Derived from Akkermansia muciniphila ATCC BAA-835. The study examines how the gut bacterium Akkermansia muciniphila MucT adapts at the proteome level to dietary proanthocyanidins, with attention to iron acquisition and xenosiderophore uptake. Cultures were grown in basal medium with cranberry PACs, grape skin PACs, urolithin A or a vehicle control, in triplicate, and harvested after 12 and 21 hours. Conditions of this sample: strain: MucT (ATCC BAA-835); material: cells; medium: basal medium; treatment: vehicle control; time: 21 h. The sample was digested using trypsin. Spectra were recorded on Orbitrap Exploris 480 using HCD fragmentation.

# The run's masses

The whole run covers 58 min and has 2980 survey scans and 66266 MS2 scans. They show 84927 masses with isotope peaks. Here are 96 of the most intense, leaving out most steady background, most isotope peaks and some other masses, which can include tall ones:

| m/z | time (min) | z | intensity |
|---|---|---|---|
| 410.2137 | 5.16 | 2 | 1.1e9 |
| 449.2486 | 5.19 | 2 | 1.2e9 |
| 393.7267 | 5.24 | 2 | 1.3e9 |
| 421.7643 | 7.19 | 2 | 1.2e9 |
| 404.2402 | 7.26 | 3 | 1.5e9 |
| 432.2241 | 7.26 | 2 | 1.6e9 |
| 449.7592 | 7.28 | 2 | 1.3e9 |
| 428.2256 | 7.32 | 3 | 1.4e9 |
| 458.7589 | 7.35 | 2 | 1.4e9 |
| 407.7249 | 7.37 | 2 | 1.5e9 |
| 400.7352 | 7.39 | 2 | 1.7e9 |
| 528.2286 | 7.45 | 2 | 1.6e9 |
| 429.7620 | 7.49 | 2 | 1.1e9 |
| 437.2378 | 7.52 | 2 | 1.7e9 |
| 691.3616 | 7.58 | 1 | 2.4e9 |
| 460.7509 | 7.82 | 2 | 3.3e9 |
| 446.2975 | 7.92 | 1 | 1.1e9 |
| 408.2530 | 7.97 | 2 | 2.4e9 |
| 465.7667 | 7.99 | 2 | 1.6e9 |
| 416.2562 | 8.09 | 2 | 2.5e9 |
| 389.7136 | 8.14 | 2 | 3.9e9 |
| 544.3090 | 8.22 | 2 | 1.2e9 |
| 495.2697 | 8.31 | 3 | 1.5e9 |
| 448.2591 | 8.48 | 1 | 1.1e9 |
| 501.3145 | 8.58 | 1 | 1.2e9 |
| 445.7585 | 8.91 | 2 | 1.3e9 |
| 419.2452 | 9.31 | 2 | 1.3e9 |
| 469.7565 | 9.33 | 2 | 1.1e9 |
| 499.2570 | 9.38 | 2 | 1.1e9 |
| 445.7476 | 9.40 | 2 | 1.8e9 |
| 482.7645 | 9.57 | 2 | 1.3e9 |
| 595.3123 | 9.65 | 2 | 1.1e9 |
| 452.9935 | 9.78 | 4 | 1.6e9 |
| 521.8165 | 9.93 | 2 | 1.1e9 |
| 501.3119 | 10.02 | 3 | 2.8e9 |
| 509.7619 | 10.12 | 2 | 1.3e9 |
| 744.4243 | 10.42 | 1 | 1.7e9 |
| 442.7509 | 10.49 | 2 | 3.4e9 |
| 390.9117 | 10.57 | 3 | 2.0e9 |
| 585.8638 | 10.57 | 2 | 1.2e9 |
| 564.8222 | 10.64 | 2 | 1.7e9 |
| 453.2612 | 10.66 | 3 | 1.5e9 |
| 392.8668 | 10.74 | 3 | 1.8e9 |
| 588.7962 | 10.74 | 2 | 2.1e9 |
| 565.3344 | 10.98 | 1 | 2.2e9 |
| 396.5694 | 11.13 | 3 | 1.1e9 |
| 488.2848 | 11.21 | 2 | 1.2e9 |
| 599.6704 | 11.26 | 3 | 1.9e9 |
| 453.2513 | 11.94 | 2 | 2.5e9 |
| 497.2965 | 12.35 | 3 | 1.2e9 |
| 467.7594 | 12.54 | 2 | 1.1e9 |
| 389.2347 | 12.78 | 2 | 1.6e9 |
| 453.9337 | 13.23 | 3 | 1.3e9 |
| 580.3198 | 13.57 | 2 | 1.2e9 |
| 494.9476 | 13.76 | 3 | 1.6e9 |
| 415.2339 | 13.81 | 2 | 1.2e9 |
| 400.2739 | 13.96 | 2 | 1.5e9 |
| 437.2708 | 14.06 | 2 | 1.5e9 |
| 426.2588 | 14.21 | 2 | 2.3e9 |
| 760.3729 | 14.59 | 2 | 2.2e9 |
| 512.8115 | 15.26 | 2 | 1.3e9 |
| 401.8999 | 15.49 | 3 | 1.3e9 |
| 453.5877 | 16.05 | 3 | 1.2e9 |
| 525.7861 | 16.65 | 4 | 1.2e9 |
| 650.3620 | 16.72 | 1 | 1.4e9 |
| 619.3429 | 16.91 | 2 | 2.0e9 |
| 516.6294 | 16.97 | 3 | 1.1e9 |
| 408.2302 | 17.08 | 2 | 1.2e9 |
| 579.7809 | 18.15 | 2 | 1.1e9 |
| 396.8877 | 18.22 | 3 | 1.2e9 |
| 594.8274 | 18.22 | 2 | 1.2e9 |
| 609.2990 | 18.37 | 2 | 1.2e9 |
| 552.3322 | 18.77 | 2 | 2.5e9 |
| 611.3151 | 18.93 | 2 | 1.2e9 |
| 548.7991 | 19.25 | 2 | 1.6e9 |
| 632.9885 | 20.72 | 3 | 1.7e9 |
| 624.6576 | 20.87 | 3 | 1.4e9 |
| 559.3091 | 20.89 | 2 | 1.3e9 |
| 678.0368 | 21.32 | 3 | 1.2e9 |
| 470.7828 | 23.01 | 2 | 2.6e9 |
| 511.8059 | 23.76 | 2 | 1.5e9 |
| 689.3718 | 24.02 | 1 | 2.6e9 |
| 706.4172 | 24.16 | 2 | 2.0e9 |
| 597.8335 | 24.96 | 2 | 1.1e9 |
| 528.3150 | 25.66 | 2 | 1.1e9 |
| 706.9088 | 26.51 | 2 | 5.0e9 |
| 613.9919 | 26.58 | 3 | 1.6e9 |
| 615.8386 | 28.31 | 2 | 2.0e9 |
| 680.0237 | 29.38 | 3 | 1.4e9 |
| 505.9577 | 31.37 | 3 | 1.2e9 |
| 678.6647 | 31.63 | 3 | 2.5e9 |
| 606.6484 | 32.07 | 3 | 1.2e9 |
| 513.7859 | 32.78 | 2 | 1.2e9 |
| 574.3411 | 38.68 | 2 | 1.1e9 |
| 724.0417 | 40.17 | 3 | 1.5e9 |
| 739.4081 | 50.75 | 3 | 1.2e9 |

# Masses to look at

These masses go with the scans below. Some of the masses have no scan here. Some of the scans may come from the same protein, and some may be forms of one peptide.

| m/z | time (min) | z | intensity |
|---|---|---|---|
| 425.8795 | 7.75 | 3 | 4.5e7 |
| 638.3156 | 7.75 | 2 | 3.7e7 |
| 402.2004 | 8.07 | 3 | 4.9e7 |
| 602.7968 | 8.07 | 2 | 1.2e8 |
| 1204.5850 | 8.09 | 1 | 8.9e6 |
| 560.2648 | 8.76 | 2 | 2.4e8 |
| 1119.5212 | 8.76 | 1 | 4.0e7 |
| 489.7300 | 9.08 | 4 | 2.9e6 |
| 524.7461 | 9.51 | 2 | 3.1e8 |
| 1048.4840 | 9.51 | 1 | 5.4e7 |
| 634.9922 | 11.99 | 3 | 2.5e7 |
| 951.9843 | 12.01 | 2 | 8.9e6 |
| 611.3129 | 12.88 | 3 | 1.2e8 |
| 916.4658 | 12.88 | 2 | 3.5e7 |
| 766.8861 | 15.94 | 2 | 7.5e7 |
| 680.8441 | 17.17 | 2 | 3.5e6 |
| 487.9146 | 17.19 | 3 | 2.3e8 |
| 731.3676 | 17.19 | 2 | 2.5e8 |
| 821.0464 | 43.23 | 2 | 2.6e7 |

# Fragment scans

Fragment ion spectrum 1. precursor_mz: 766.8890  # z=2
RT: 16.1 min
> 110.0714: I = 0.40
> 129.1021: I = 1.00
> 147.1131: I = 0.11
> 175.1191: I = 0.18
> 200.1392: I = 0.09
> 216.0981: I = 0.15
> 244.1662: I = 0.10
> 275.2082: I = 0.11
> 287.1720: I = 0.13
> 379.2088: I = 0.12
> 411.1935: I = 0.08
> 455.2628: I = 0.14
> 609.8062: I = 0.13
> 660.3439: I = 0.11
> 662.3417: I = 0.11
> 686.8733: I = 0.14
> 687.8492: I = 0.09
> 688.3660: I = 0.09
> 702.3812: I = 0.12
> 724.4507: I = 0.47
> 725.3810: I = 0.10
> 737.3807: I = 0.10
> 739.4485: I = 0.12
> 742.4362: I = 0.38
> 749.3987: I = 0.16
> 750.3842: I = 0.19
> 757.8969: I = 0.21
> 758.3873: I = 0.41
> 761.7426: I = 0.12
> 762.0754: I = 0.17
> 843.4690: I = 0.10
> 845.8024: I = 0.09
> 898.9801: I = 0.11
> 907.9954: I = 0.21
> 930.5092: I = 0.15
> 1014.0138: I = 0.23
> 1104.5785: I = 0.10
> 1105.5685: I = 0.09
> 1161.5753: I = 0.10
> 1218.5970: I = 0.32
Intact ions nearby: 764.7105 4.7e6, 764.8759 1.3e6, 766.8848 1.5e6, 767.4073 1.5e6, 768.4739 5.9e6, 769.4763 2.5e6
Fragment assignments: {"147.11": "y1", "742.44": "y6", "843.47": "y7", "930.51": "y8", "1104.58": "y9", "1161.58": "y10", "1218.60": "y11", "609.81": "y11(2+)", "687.85": "y13(2+)", "216.10": "b3", "129.10": "y1-H2O", "411.19": "b6-H2O", "758.39": "prec-NH3(2+)"}
Assignment: TGGVGGC(+71.04)STPGRVWK
Est. probability: 90%
Source protein: Large ribosomal subunit protein uL3 (rplC, B2UMU0)

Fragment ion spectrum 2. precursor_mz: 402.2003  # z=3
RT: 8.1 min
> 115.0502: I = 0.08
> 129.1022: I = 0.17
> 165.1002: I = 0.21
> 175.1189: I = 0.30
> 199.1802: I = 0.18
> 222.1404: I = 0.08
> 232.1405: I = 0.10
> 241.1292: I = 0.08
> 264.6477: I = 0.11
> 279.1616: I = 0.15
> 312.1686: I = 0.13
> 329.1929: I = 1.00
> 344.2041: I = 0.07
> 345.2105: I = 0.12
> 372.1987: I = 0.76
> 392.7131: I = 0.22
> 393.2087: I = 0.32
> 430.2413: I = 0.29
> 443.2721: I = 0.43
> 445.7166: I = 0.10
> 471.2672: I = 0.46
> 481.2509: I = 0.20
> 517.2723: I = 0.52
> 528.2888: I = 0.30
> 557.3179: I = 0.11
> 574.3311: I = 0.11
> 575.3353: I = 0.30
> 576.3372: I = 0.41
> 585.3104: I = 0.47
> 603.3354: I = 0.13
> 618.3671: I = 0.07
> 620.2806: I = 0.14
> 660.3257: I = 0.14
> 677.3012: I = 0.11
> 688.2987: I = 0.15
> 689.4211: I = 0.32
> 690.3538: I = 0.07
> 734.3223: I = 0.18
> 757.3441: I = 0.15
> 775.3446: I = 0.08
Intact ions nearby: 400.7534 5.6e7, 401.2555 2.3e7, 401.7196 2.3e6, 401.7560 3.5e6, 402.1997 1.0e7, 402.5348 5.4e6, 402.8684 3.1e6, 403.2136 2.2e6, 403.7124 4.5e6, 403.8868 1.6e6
Fragment assignments: {"175.12": "y1", "232.14": "y2", "329.19": "y3", "165.10": "y3(2+)", "430.24": "y4", "517.27": "y5", "620.28": "y6", "677.30": "y7", "734.32": "y8", "372.20": "b4", "471.27": "b5", "528.29": "b6", "264.65": "b6(2+)", "585.31": "b7", "775.34": "b9", "312.17": "y3-NH3", "241.13": "b2-NH3", "757.34": "b9-H2O", "344.20": "a4", "443.27": "a5", "557.32": "a7", "115.05": "int GG"}
Assignment: RTGGVGGCSTPGR
Est. probability: 99%
Source protein: Large ribosomal subunit protein uL3 (rplC, B2UMU0)

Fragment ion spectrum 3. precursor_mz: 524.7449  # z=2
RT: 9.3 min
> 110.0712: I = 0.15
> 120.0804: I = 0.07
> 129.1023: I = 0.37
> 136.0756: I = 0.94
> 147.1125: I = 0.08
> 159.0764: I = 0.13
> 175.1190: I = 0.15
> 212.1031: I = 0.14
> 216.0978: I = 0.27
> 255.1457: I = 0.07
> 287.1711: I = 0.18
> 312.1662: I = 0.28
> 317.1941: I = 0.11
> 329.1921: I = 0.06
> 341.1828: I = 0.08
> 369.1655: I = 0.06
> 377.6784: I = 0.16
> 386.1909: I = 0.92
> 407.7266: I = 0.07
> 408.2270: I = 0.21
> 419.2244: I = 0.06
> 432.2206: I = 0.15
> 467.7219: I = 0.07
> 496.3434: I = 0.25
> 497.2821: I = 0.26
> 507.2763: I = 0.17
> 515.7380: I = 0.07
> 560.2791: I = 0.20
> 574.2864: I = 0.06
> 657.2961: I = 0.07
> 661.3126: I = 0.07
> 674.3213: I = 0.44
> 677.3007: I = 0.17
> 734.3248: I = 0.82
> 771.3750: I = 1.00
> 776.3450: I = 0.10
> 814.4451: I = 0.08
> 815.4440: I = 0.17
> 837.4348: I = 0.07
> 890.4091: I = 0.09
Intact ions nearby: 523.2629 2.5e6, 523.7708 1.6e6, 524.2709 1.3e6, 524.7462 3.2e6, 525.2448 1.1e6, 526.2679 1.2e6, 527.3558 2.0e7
Against scan 2, the neutral mass is about 156.10 Da lighter. Recurring here: that scan's y1, y3, y7 and y8. Shifted by that mass: that scan's b4 to 216.10 (b3 here).
Fragment assignments: {"175.12": "y1", "329.19": "y3", "677.30": "y7", "734.32": "y8", "890.41": "y10", "159.08": "b2", "216.10": "b3", "312.17": "y3-NH3", "515.74": "prec-H2O(2+)"}
Assignment: TGGVGGCSTPGR
Est. probability: 95%
Source protein: Large ribosomal subunit protein uL3 (rplC, B2UMU0)
Apparently also in the isolation window: GGYPNQDAAR (2+, m/z 524.74): y3 317.19, y4 432.22, y5 560.28, y6 674.32, y7 771.38

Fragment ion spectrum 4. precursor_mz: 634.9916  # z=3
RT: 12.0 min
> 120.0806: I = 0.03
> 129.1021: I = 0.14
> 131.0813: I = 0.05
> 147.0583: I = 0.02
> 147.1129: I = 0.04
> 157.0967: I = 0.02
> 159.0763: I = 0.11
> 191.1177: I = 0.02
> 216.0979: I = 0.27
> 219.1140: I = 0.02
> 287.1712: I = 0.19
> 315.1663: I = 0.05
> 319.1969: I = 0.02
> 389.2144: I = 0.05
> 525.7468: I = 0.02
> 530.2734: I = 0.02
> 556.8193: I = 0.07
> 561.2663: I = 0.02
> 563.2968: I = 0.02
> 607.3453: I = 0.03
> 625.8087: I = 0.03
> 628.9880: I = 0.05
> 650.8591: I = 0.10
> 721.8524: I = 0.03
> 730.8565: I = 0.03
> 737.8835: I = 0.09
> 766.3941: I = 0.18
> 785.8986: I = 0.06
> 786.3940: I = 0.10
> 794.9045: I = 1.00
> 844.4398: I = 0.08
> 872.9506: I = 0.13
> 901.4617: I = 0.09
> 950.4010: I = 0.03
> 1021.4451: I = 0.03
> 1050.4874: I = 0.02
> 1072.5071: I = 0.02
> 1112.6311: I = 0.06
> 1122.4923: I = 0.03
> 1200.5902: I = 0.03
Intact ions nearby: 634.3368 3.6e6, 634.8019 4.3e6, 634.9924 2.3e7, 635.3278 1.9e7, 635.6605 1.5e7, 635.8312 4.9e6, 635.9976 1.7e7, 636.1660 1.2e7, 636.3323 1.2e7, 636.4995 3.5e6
Relative to scan 1, this peptide measures about 370.19 Da heavier. The peaks in common include that scan's b3 and y1. Moved by the same mass, divided by the ion's charge: scan 1's y6 to 1112.63 (y9 here), y11(2+) to 794.90 (y14(2+) here), y13(2+) to 872.95 (y16(2+) here).
Fragment assignments: {"147.11": "y1", "389.21": "y3", "1112.63": "y9", "556.82": "y9(2+)", "607.35": "y10(2+)", "650.86": "y11(2+)", "737.88": "y12(2+)", "766.39": "y13(2+)", "794.90": "y14(2+)", "844.44": "y15(2+)", "563.30": "y15(3+)", "872.95": "y16(2+)", "901.46": "y17(2+)", "159.08": "b2", "216.10": "b3", "315.17": "b4", "1200.59": "b13", "129.10": "y1-H2O", "785.90": "y14-H2O(2+)", "786.39": "y14-NH3(2+)", "131.08": "a2", "287.17": "a4", "628.99": "prec-H2O(3+)", "157.10": "int GV"}
Assignment: TGGVGGC(+71.04)STPGRVWKNQK
Est. probability: 90%
Source protein: Large ribosomal subunit protein uL3 (rplC, B2UMU0)

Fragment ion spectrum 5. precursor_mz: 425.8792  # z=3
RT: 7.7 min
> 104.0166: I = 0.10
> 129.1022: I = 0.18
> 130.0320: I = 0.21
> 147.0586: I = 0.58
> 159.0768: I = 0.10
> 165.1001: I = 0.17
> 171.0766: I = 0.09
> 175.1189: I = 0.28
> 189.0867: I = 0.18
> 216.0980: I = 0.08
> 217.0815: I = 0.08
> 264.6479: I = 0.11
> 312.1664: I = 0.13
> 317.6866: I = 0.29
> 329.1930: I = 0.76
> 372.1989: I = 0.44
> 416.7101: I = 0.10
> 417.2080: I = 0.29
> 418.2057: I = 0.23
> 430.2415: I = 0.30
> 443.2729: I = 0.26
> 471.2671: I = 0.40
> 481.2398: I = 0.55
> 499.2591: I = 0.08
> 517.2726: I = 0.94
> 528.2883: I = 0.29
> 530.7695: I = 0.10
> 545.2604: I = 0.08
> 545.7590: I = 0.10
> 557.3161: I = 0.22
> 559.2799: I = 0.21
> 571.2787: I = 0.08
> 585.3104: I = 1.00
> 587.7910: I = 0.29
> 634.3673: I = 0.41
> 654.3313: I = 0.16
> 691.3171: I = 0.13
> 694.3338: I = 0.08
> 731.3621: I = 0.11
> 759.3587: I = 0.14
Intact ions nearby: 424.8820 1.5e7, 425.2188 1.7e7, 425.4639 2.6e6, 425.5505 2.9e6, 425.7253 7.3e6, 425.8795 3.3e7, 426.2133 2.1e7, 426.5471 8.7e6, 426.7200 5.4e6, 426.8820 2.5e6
Against scan 2, the neutral mass is about 71.04 Da heavier. The peaks in common include that scan's b6, b6(2+), b7, y1, y3, y3(2+), y4 and y5. Shifted by that mass: scan 2's y6 to 691.32.
Fragment assignments: {"175.12": "y1", "329.19": "y3", "165.10": "y3(2+)", "430.24": "y4", "517.27": "y5", "691.32": "y6", "372.20": "b4", "471.27": "b5", "528.29": "b6", "264.65": "b6(2+)", "585.31": "b7", "759.36": "b8", "312.17": "y3-NH3", "499.26": "y5-H2O", "443.27": "a5", "557.32": "a7", "731.36": "a8", "159.08": "int TG", "171.08": "int ST-H2O", "189.09": "int ST", "216.10": "int TGG"}
Assignment: RTGGVGGC(+71.04)STPGR
Est. probability: 90%
Source protein: Large ribosomal subunit protein uL3 (rplC, B2UMU0)

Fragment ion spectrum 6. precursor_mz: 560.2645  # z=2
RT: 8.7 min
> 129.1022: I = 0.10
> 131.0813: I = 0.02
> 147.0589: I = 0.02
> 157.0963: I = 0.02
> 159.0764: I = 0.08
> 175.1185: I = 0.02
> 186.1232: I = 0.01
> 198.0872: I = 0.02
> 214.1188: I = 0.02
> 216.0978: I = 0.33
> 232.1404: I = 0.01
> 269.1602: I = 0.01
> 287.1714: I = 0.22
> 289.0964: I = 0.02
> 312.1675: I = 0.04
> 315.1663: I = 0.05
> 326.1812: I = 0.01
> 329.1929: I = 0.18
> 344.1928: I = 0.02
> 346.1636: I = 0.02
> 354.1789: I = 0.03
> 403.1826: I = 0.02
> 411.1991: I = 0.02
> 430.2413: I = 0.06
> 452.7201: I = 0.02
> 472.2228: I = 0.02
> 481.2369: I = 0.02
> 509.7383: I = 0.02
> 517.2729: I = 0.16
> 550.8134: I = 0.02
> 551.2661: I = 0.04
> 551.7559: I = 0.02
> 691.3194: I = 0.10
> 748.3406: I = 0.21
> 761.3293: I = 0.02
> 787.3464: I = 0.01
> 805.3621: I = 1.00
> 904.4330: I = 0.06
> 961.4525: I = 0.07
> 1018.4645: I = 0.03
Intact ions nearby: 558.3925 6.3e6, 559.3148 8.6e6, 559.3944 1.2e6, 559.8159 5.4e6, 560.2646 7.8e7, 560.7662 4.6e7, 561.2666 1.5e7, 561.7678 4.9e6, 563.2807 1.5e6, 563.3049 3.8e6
Against scan 3, the neutral mass is about 71.04 Da heavier. Shared peaks include scan 3's b2, b3, y1 and y3. Shifted by that mass: that scan's y7 to 748.34, y8 to 805.36, y10 to 961.45.
Fragment assignments: {"175.12": "y1", "232.14": "y2", "329.19": "y3", "430.24": "y4", "517.27": "y5", "691.32": "y6", "346.16": "y6(2+)", "748.34": "y7", "805.36": "y8", "403.18": "y8(2+)", "904.43": "y9", "452.72": "y9(2+)", "961.45": "y10", "1018.46": "y11", "509.74": "y11(2+)", "159.08": "b2", "216.10": "b3", "315.17": "b4", "312.17": "y3-NH3", "787.35": "y8-H2O", "472.22": "y10-H2O(2+)", "198.09": "b3-H2O", "354.18": "b5-H2O", "411.20": "b6-H2O", "131.08": "a2", "287.17": "a4", "551.76": "prec-NH3(2+)", "129.10": "int GV-CO", "157.10": "int GV", "214.12": "int GGV", "289.10": "int GGC(+71.04)"}
Assignment: TGGVGGC(+71.04)STPGR
Est. probability: 90%
Source protein: Large ribosomal subunit protein uL3 (rplC, B2UMU0)

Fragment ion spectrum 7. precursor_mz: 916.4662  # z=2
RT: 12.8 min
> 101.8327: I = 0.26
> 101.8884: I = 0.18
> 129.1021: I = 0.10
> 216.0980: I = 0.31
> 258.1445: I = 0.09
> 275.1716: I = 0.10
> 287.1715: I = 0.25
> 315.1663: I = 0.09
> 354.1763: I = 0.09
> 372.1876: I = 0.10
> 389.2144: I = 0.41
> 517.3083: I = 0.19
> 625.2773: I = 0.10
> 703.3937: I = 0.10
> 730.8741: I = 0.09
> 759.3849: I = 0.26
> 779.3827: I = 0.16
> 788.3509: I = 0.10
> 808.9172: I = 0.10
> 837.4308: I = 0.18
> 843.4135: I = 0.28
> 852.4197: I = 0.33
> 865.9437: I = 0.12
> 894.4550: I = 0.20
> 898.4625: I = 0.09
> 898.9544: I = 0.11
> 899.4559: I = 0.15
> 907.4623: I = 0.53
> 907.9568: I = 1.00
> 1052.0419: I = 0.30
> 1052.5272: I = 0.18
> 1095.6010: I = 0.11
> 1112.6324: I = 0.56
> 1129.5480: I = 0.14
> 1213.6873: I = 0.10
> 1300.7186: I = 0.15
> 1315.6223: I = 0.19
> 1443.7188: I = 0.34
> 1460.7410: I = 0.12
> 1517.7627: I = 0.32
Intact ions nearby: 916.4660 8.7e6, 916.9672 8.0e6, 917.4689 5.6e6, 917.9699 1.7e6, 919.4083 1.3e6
Compared with scan 4, the neutral mass is about 71.04 Da lighter. Shared peaks include scan 4's b3, b4, y3 and y9. Shifted by that mass, divided by the ion's charge: that scan's b13 to 1129.55, y13(2+) to 730.87, y14(2+) to 759.38, y15(2+) to 808.92, y16(2+) to 837.43.
Fragment assignments: {"275.17": "y2", "389.21": "y3", "517.31": "y4", "703.39": "y5", "1112.63": "y9", "1213.69": "y10", "1300.72": "y11", "1460.74": "y13", "730.87": "y13(2+)", "1517.76": "y14", "759.38": "y14(2+)", "808.92": "y15(2+)", "837.43": "y16(2+)", "865.94": "y17(2+)", "216.10": "b3", "315.17": "b4", "372.19": "b5", "1129.55": "b13", "1315.62": "b14", "1443.72": "b15", "779.38": "b16(2+)", "843.41": "b17(2+)", "129.10": "y1-H2O", "258.14": "y2-NH3", "1095.60": "y9-NH3", "354.18": "b5-H2O", "287.17": "a4", "907.46": "prec-H2O(2+)", "907.96": "prec-NH3(2+)"}
Assignment: TGGVGGCSTPGRVWKNQK
Est. probability: 99%
Source protein: Large ribosomal subunit protein uL3 (rplC, B2UMU0)

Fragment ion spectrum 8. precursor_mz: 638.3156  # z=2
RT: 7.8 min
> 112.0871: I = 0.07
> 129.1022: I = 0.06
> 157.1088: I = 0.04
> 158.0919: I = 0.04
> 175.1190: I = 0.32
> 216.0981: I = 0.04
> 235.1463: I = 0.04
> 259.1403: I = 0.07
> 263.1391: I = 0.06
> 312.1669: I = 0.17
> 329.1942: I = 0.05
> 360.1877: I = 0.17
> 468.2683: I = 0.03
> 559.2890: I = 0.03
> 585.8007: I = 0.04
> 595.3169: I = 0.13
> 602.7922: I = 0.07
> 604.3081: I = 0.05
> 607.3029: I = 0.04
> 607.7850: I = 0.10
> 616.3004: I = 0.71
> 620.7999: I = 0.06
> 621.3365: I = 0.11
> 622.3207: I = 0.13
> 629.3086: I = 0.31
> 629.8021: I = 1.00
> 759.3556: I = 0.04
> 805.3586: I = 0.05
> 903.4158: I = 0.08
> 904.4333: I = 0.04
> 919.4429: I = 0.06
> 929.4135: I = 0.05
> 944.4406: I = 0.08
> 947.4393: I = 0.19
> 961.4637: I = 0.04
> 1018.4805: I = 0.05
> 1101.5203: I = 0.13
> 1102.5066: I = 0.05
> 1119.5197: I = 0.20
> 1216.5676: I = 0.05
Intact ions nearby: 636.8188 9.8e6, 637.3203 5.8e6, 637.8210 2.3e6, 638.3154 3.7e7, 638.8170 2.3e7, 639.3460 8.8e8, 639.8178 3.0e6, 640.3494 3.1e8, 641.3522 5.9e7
The same neutral mass as scan 5, in a different charge state and at about the same time. The peaks in common include scan 5's b8, y1 and y3.
Fragment assignments: {"175.12": "y1", "329.19": "y3", "805.36": "y8", "904.43": "y9", "961.46": "y10", "1018.48": "y11", "1119.52": "y12", "759.36": "b8", "947.44": "b10", "1101.52": "b12", "157.11": "y1-H2O", "158.09": "y1-NH3", "312.17": "y3-NH3", "944.44": "y10-NH3", "1102.51": "y12-NH3", "929.41": "b10-H2O", "919.44": "a10", "629.31": "prec-H2O(2+)", "629.80": "prec-NH3(2+)", "216.10": "int TGG", "112.09": "immonium R-NH3"}
Assignment: RTGGVGGC(+71.04)STPGR
Est. probability: 70%
Source protein: Large ribosomal subunit protein uL3 (rplC, B2UMU0), if the peptide is right

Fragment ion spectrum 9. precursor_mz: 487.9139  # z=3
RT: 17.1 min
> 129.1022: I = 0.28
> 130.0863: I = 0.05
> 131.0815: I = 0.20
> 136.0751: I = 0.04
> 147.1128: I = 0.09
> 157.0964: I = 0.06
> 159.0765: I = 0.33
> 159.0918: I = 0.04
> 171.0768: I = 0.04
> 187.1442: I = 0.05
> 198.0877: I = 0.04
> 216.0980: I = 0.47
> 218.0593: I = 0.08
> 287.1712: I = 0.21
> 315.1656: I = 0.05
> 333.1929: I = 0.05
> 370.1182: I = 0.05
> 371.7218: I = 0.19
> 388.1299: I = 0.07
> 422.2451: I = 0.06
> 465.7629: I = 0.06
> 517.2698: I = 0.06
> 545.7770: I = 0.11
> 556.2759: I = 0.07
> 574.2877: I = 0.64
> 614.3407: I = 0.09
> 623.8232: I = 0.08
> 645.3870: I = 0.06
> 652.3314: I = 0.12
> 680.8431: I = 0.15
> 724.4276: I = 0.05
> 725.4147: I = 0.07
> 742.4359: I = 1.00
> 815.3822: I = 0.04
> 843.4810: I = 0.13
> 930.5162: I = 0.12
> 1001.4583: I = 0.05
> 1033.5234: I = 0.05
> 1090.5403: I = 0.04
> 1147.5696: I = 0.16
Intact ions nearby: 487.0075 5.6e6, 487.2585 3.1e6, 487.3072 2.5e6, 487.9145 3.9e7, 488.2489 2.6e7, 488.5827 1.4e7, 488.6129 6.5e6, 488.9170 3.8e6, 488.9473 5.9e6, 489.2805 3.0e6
Against scan 1, this peptide measures about 71.04 Da lighter. Shared peaks include that scan's b3, y1, y6, y7 and y8. Moved by the same mass, divided by the ion's charge: scan 1's y9 to 1033.52, y10 to 1090.54, y11 to 1147.57, y11(2+) to 574.29, y13(2+) to 652.33.
Fragment assignments: {"147.11": "y1", "333.19": "y2", "645.39": "y5", "742.44": "y6", "371.72": "y6(2+)", "843.48": "y7", "422.25": "y7(2+)", "930.52": "y8", "465.76": "y8(2+)", "1033.52": "y9", "517.27": "y9(2+)", "1090.54": "y10", "545.78": "y10(2+)", "1147.57": "y11", "574.29": "y11(2+)", "623.82": "y12(2+)", "652.33": "y13(2+)", "680.84": "y14(2+)", "159.08": "b2", "216.10": "b3", "315.17": "b4", "129.10": "y1-H2O", "130.09": "y1-NH3", "725.41": "y6-NH3", "198.09": "b3-H2O", "131.08": "a2", "287.17": "a4", "157.10": "int GV", "218.06": "int GGC", "159.09": "immonium W"}
Assignment: TGGVGGCSTPGRVWK
Est. probability: 99%
Source protein: Large ribosomal subunit protein uL3 (rplC, B2UMU0)

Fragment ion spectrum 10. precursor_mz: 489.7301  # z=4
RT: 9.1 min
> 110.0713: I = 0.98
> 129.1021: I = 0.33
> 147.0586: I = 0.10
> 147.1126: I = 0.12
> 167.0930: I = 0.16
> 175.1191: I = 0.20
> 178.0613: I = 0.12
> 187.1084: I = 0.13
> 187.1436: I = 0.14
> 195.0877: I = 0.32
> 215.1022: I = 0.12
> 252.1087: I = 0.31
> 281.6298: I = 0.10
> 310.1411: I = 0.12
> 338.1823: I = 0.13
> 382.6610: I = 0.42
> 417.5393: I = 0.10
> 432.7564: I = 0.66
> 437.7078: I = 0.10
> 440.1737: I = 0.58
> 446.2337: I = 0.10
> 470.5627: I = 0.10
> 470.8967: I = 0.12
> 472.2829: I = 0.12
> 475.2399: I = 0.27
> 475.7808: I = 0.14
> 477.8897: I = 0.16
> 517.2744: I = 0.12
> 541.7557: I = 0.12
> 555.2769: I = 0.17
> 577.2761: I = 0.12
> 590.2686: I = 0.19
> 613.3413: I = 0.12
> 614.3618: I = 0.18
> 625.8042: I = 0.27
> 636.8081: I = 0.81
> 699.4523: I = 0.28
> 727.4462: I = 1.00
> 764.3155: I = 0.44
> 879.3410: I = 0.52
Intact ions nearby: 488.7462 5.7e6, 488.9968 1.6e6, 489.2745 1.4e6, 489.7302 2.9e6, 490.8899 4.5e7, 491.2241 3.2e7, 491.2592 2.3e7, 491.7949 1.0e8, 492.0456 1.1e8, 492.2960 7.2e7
Fragment assignments: no ion series assigned
Assignment: no confident match

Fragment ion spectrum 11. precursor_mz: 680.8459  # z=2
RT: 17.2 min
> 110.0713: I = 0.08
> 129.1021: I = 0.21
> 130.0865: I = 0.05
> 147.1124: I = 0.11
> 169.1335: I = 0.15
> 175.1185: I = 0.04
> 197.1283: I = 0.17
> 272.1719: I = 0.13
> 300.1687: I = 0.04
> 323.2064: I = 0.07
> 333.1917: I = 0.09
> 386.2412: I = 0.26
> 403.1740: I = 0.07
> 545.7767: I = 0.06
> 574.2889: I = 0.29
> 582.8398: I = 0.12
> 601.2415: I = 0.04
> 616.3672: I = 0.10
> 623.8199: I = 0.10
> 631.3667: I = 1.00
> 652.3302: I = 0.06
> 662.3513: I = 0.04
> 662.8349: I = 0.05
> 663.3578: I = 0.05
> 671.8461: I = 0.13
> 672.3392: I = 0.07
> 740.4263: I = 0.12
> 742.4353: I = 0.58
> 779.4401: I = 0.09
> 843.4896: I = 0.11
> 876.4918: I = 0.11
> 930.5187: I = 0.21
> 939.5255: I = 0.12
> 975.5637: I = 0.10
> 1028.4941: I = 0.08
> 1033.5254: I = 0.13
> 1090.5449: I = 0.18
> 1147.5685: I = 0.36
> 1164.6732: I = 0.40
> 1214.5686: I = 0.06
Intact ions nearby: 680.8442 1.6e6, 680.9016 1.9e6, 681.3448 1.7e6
Against scan 9, the neutral mass is about 101.04 Da lighter. The two peak together, so the shorter may have broken off the longer in the ion source. Recurring here: scan 9's y8, y9, y10, y10(2+), y11, y11(2+), y12(2+) and y13(2+).
Fragment assignments: {"147.11": "y1", "333.19": "y2", "742.44": "y6", "843.49": "y7", "930.52": "y8", "1033.53": "y9", "1090.54": "y10", "545.78": "y10(2+)", "1147.57": "y11", "574.29": "y11(2+)", "623.82": "y12(2+)", "652.33": "y13(2+)", "1028.49": "b12", "1214.57": "b13", "129.10": "y1-H2O", "130.09": "y1-NH3", "601.24": "b8-H2O"}
Assignment: GGVGGCSTPGRVWK
Est. probability: 99%
Source protein: Large ribosomal subunit protein uL3 (rplC, B2UMU0)

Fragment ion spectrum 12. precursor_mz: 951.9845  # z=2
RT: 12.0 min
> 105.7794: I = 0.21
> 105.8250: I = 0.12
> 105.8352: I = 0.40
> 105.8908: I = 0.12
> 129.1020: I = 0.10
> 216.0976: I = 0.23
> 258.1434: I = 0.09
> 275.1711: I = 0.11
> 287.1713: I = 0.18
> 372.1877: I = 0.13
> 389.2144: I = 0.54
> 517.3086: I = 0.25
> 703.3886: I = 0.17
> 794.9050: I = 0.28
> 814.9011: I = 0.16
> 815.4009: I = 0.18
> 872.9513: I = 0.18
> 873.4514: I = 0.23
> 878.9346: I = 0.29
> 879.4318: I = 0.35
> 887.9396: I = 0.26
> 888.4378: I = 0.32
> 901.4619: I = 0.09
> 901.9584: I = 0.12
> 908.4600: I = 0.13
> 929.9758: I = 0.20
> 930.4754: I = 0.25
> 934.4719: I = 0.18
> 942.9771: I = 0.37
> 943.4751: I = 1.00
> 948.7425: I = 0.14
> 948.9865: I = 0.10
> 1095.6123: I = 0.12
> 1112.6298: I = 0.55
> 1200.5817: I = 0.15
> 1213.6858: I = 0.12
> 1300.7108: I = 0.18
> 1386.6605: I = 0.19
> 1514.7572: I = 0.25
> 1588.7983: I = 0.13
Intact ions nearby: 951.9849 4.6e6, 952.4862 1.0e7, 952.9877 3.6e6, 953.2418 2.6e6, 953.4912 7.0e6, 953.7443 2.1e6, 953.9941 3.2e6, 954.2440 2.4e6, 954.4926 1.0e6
The same neutral mass as scan 4, at another charge and at about the same time. Recurring here: that scan's b3, b13, y3, y9, y14(2+), y16(2+) and y17(2+).
Fragment assignments: {"275.17": "y2", "389.21": "y3", "517.31": "y4", "703.39": "y5", "1112.63": "y9", "1213.69": "y10", "1300.71": "y11", "1588.80": "y14", "794.91": "y14(2+)", "872.95": "y16(2+)", "901.46": "y17(2+)", "216.10": "b3", "372.19": "b5", "1200.58": "b13", "1386.66": "b14", "1514.76": "b15", "814.90": "b16(2+)", "878.93": "b17(2+)", "129.10": "y1-H2O", "258.14": "y2-NH3", "1095.61": "y9-NH3", "942.98": "prec-H2O(2+)", "943.48": "prec-NH3(2+)", "815.40": "b16(2+) isotope", "873.45": "y16(2+) isotope", "879.43": "b17(2+) isotope", "901.96": "y17(2+) isotope"}
Assignment: TGGVGGC(+71.04)STPGRVWKNQK
Est. probability: 70%
Source protein: Large ribosomal subunit protein uL3 (rplC, B2UMU0), if the peptide is right

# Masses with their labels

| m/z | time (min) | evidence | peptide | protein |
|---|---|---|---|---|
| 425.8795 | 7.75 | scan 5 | RTGGVGGC(+71.04)STPGR | rplC |
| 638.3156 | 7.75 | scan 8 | RTGGVGGC(+71.04)STPGR (uncertain) | rplC, if the peptide is right |
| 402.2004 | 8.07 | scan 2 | RTGGVGGCSTPGR | rplC |
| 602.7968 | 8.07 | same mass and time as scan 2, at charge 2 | RTGGVGGCSTPGR | rplC |
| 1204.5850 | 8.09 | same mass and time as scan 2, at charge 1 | RTGGVGGCSTPGR | rplC |
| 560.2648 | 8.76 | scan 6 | TGGVGGC(+71.04)STPGR | rplC |
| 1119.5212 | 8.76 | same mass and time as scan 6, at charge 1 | TGGVGGC(+71.04)STPGR | rplC |
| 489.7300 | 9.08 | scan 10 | unlabelled | - |
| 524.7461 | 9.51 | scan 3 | TGGVGGCSTPGR | rplC |
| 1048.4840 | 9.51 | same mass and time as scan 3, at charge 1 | TGGVGGCSTPGR | rplC |
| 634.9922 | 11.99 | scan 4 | TGGVGGC(+71.04)STPGRVWKNQK | rplC |
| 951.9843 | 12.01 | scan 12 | TGGVGGC(+71.04)STPGRVWKNQK (uncertain) | rplC, if the peptide is right |
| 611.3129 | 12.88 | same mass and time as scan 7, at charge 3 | TGGVGGCSTPGRVWKNQK | rplC |
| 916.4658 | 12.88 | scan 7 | TGGVGGCSTPGRVWKNQK | rplC |
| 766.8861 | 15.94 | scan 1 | TGGVGGC(+71.04)STPGRVWK | rplC |
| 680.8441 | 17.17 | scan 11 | GGVGGCSTPGRVWK | rplC |
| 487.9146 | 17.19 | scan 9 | TGGVGGCSTPGRVWK | rplC |
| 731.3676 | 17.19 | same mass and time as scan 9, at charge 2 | TGGVGGCSTPGRVWK | rplC |
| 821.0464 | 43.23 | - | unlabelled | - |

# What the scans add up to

- Scans 1, 2, 3, 4, 5, 6, 7, 9 and 11: 5 peptides of Large ribosomal subunit protein uL3 (rplC, B2UMU0). These scans cover residues 144-162 of its 211 residues. Scans 8 and 12 may belong here too.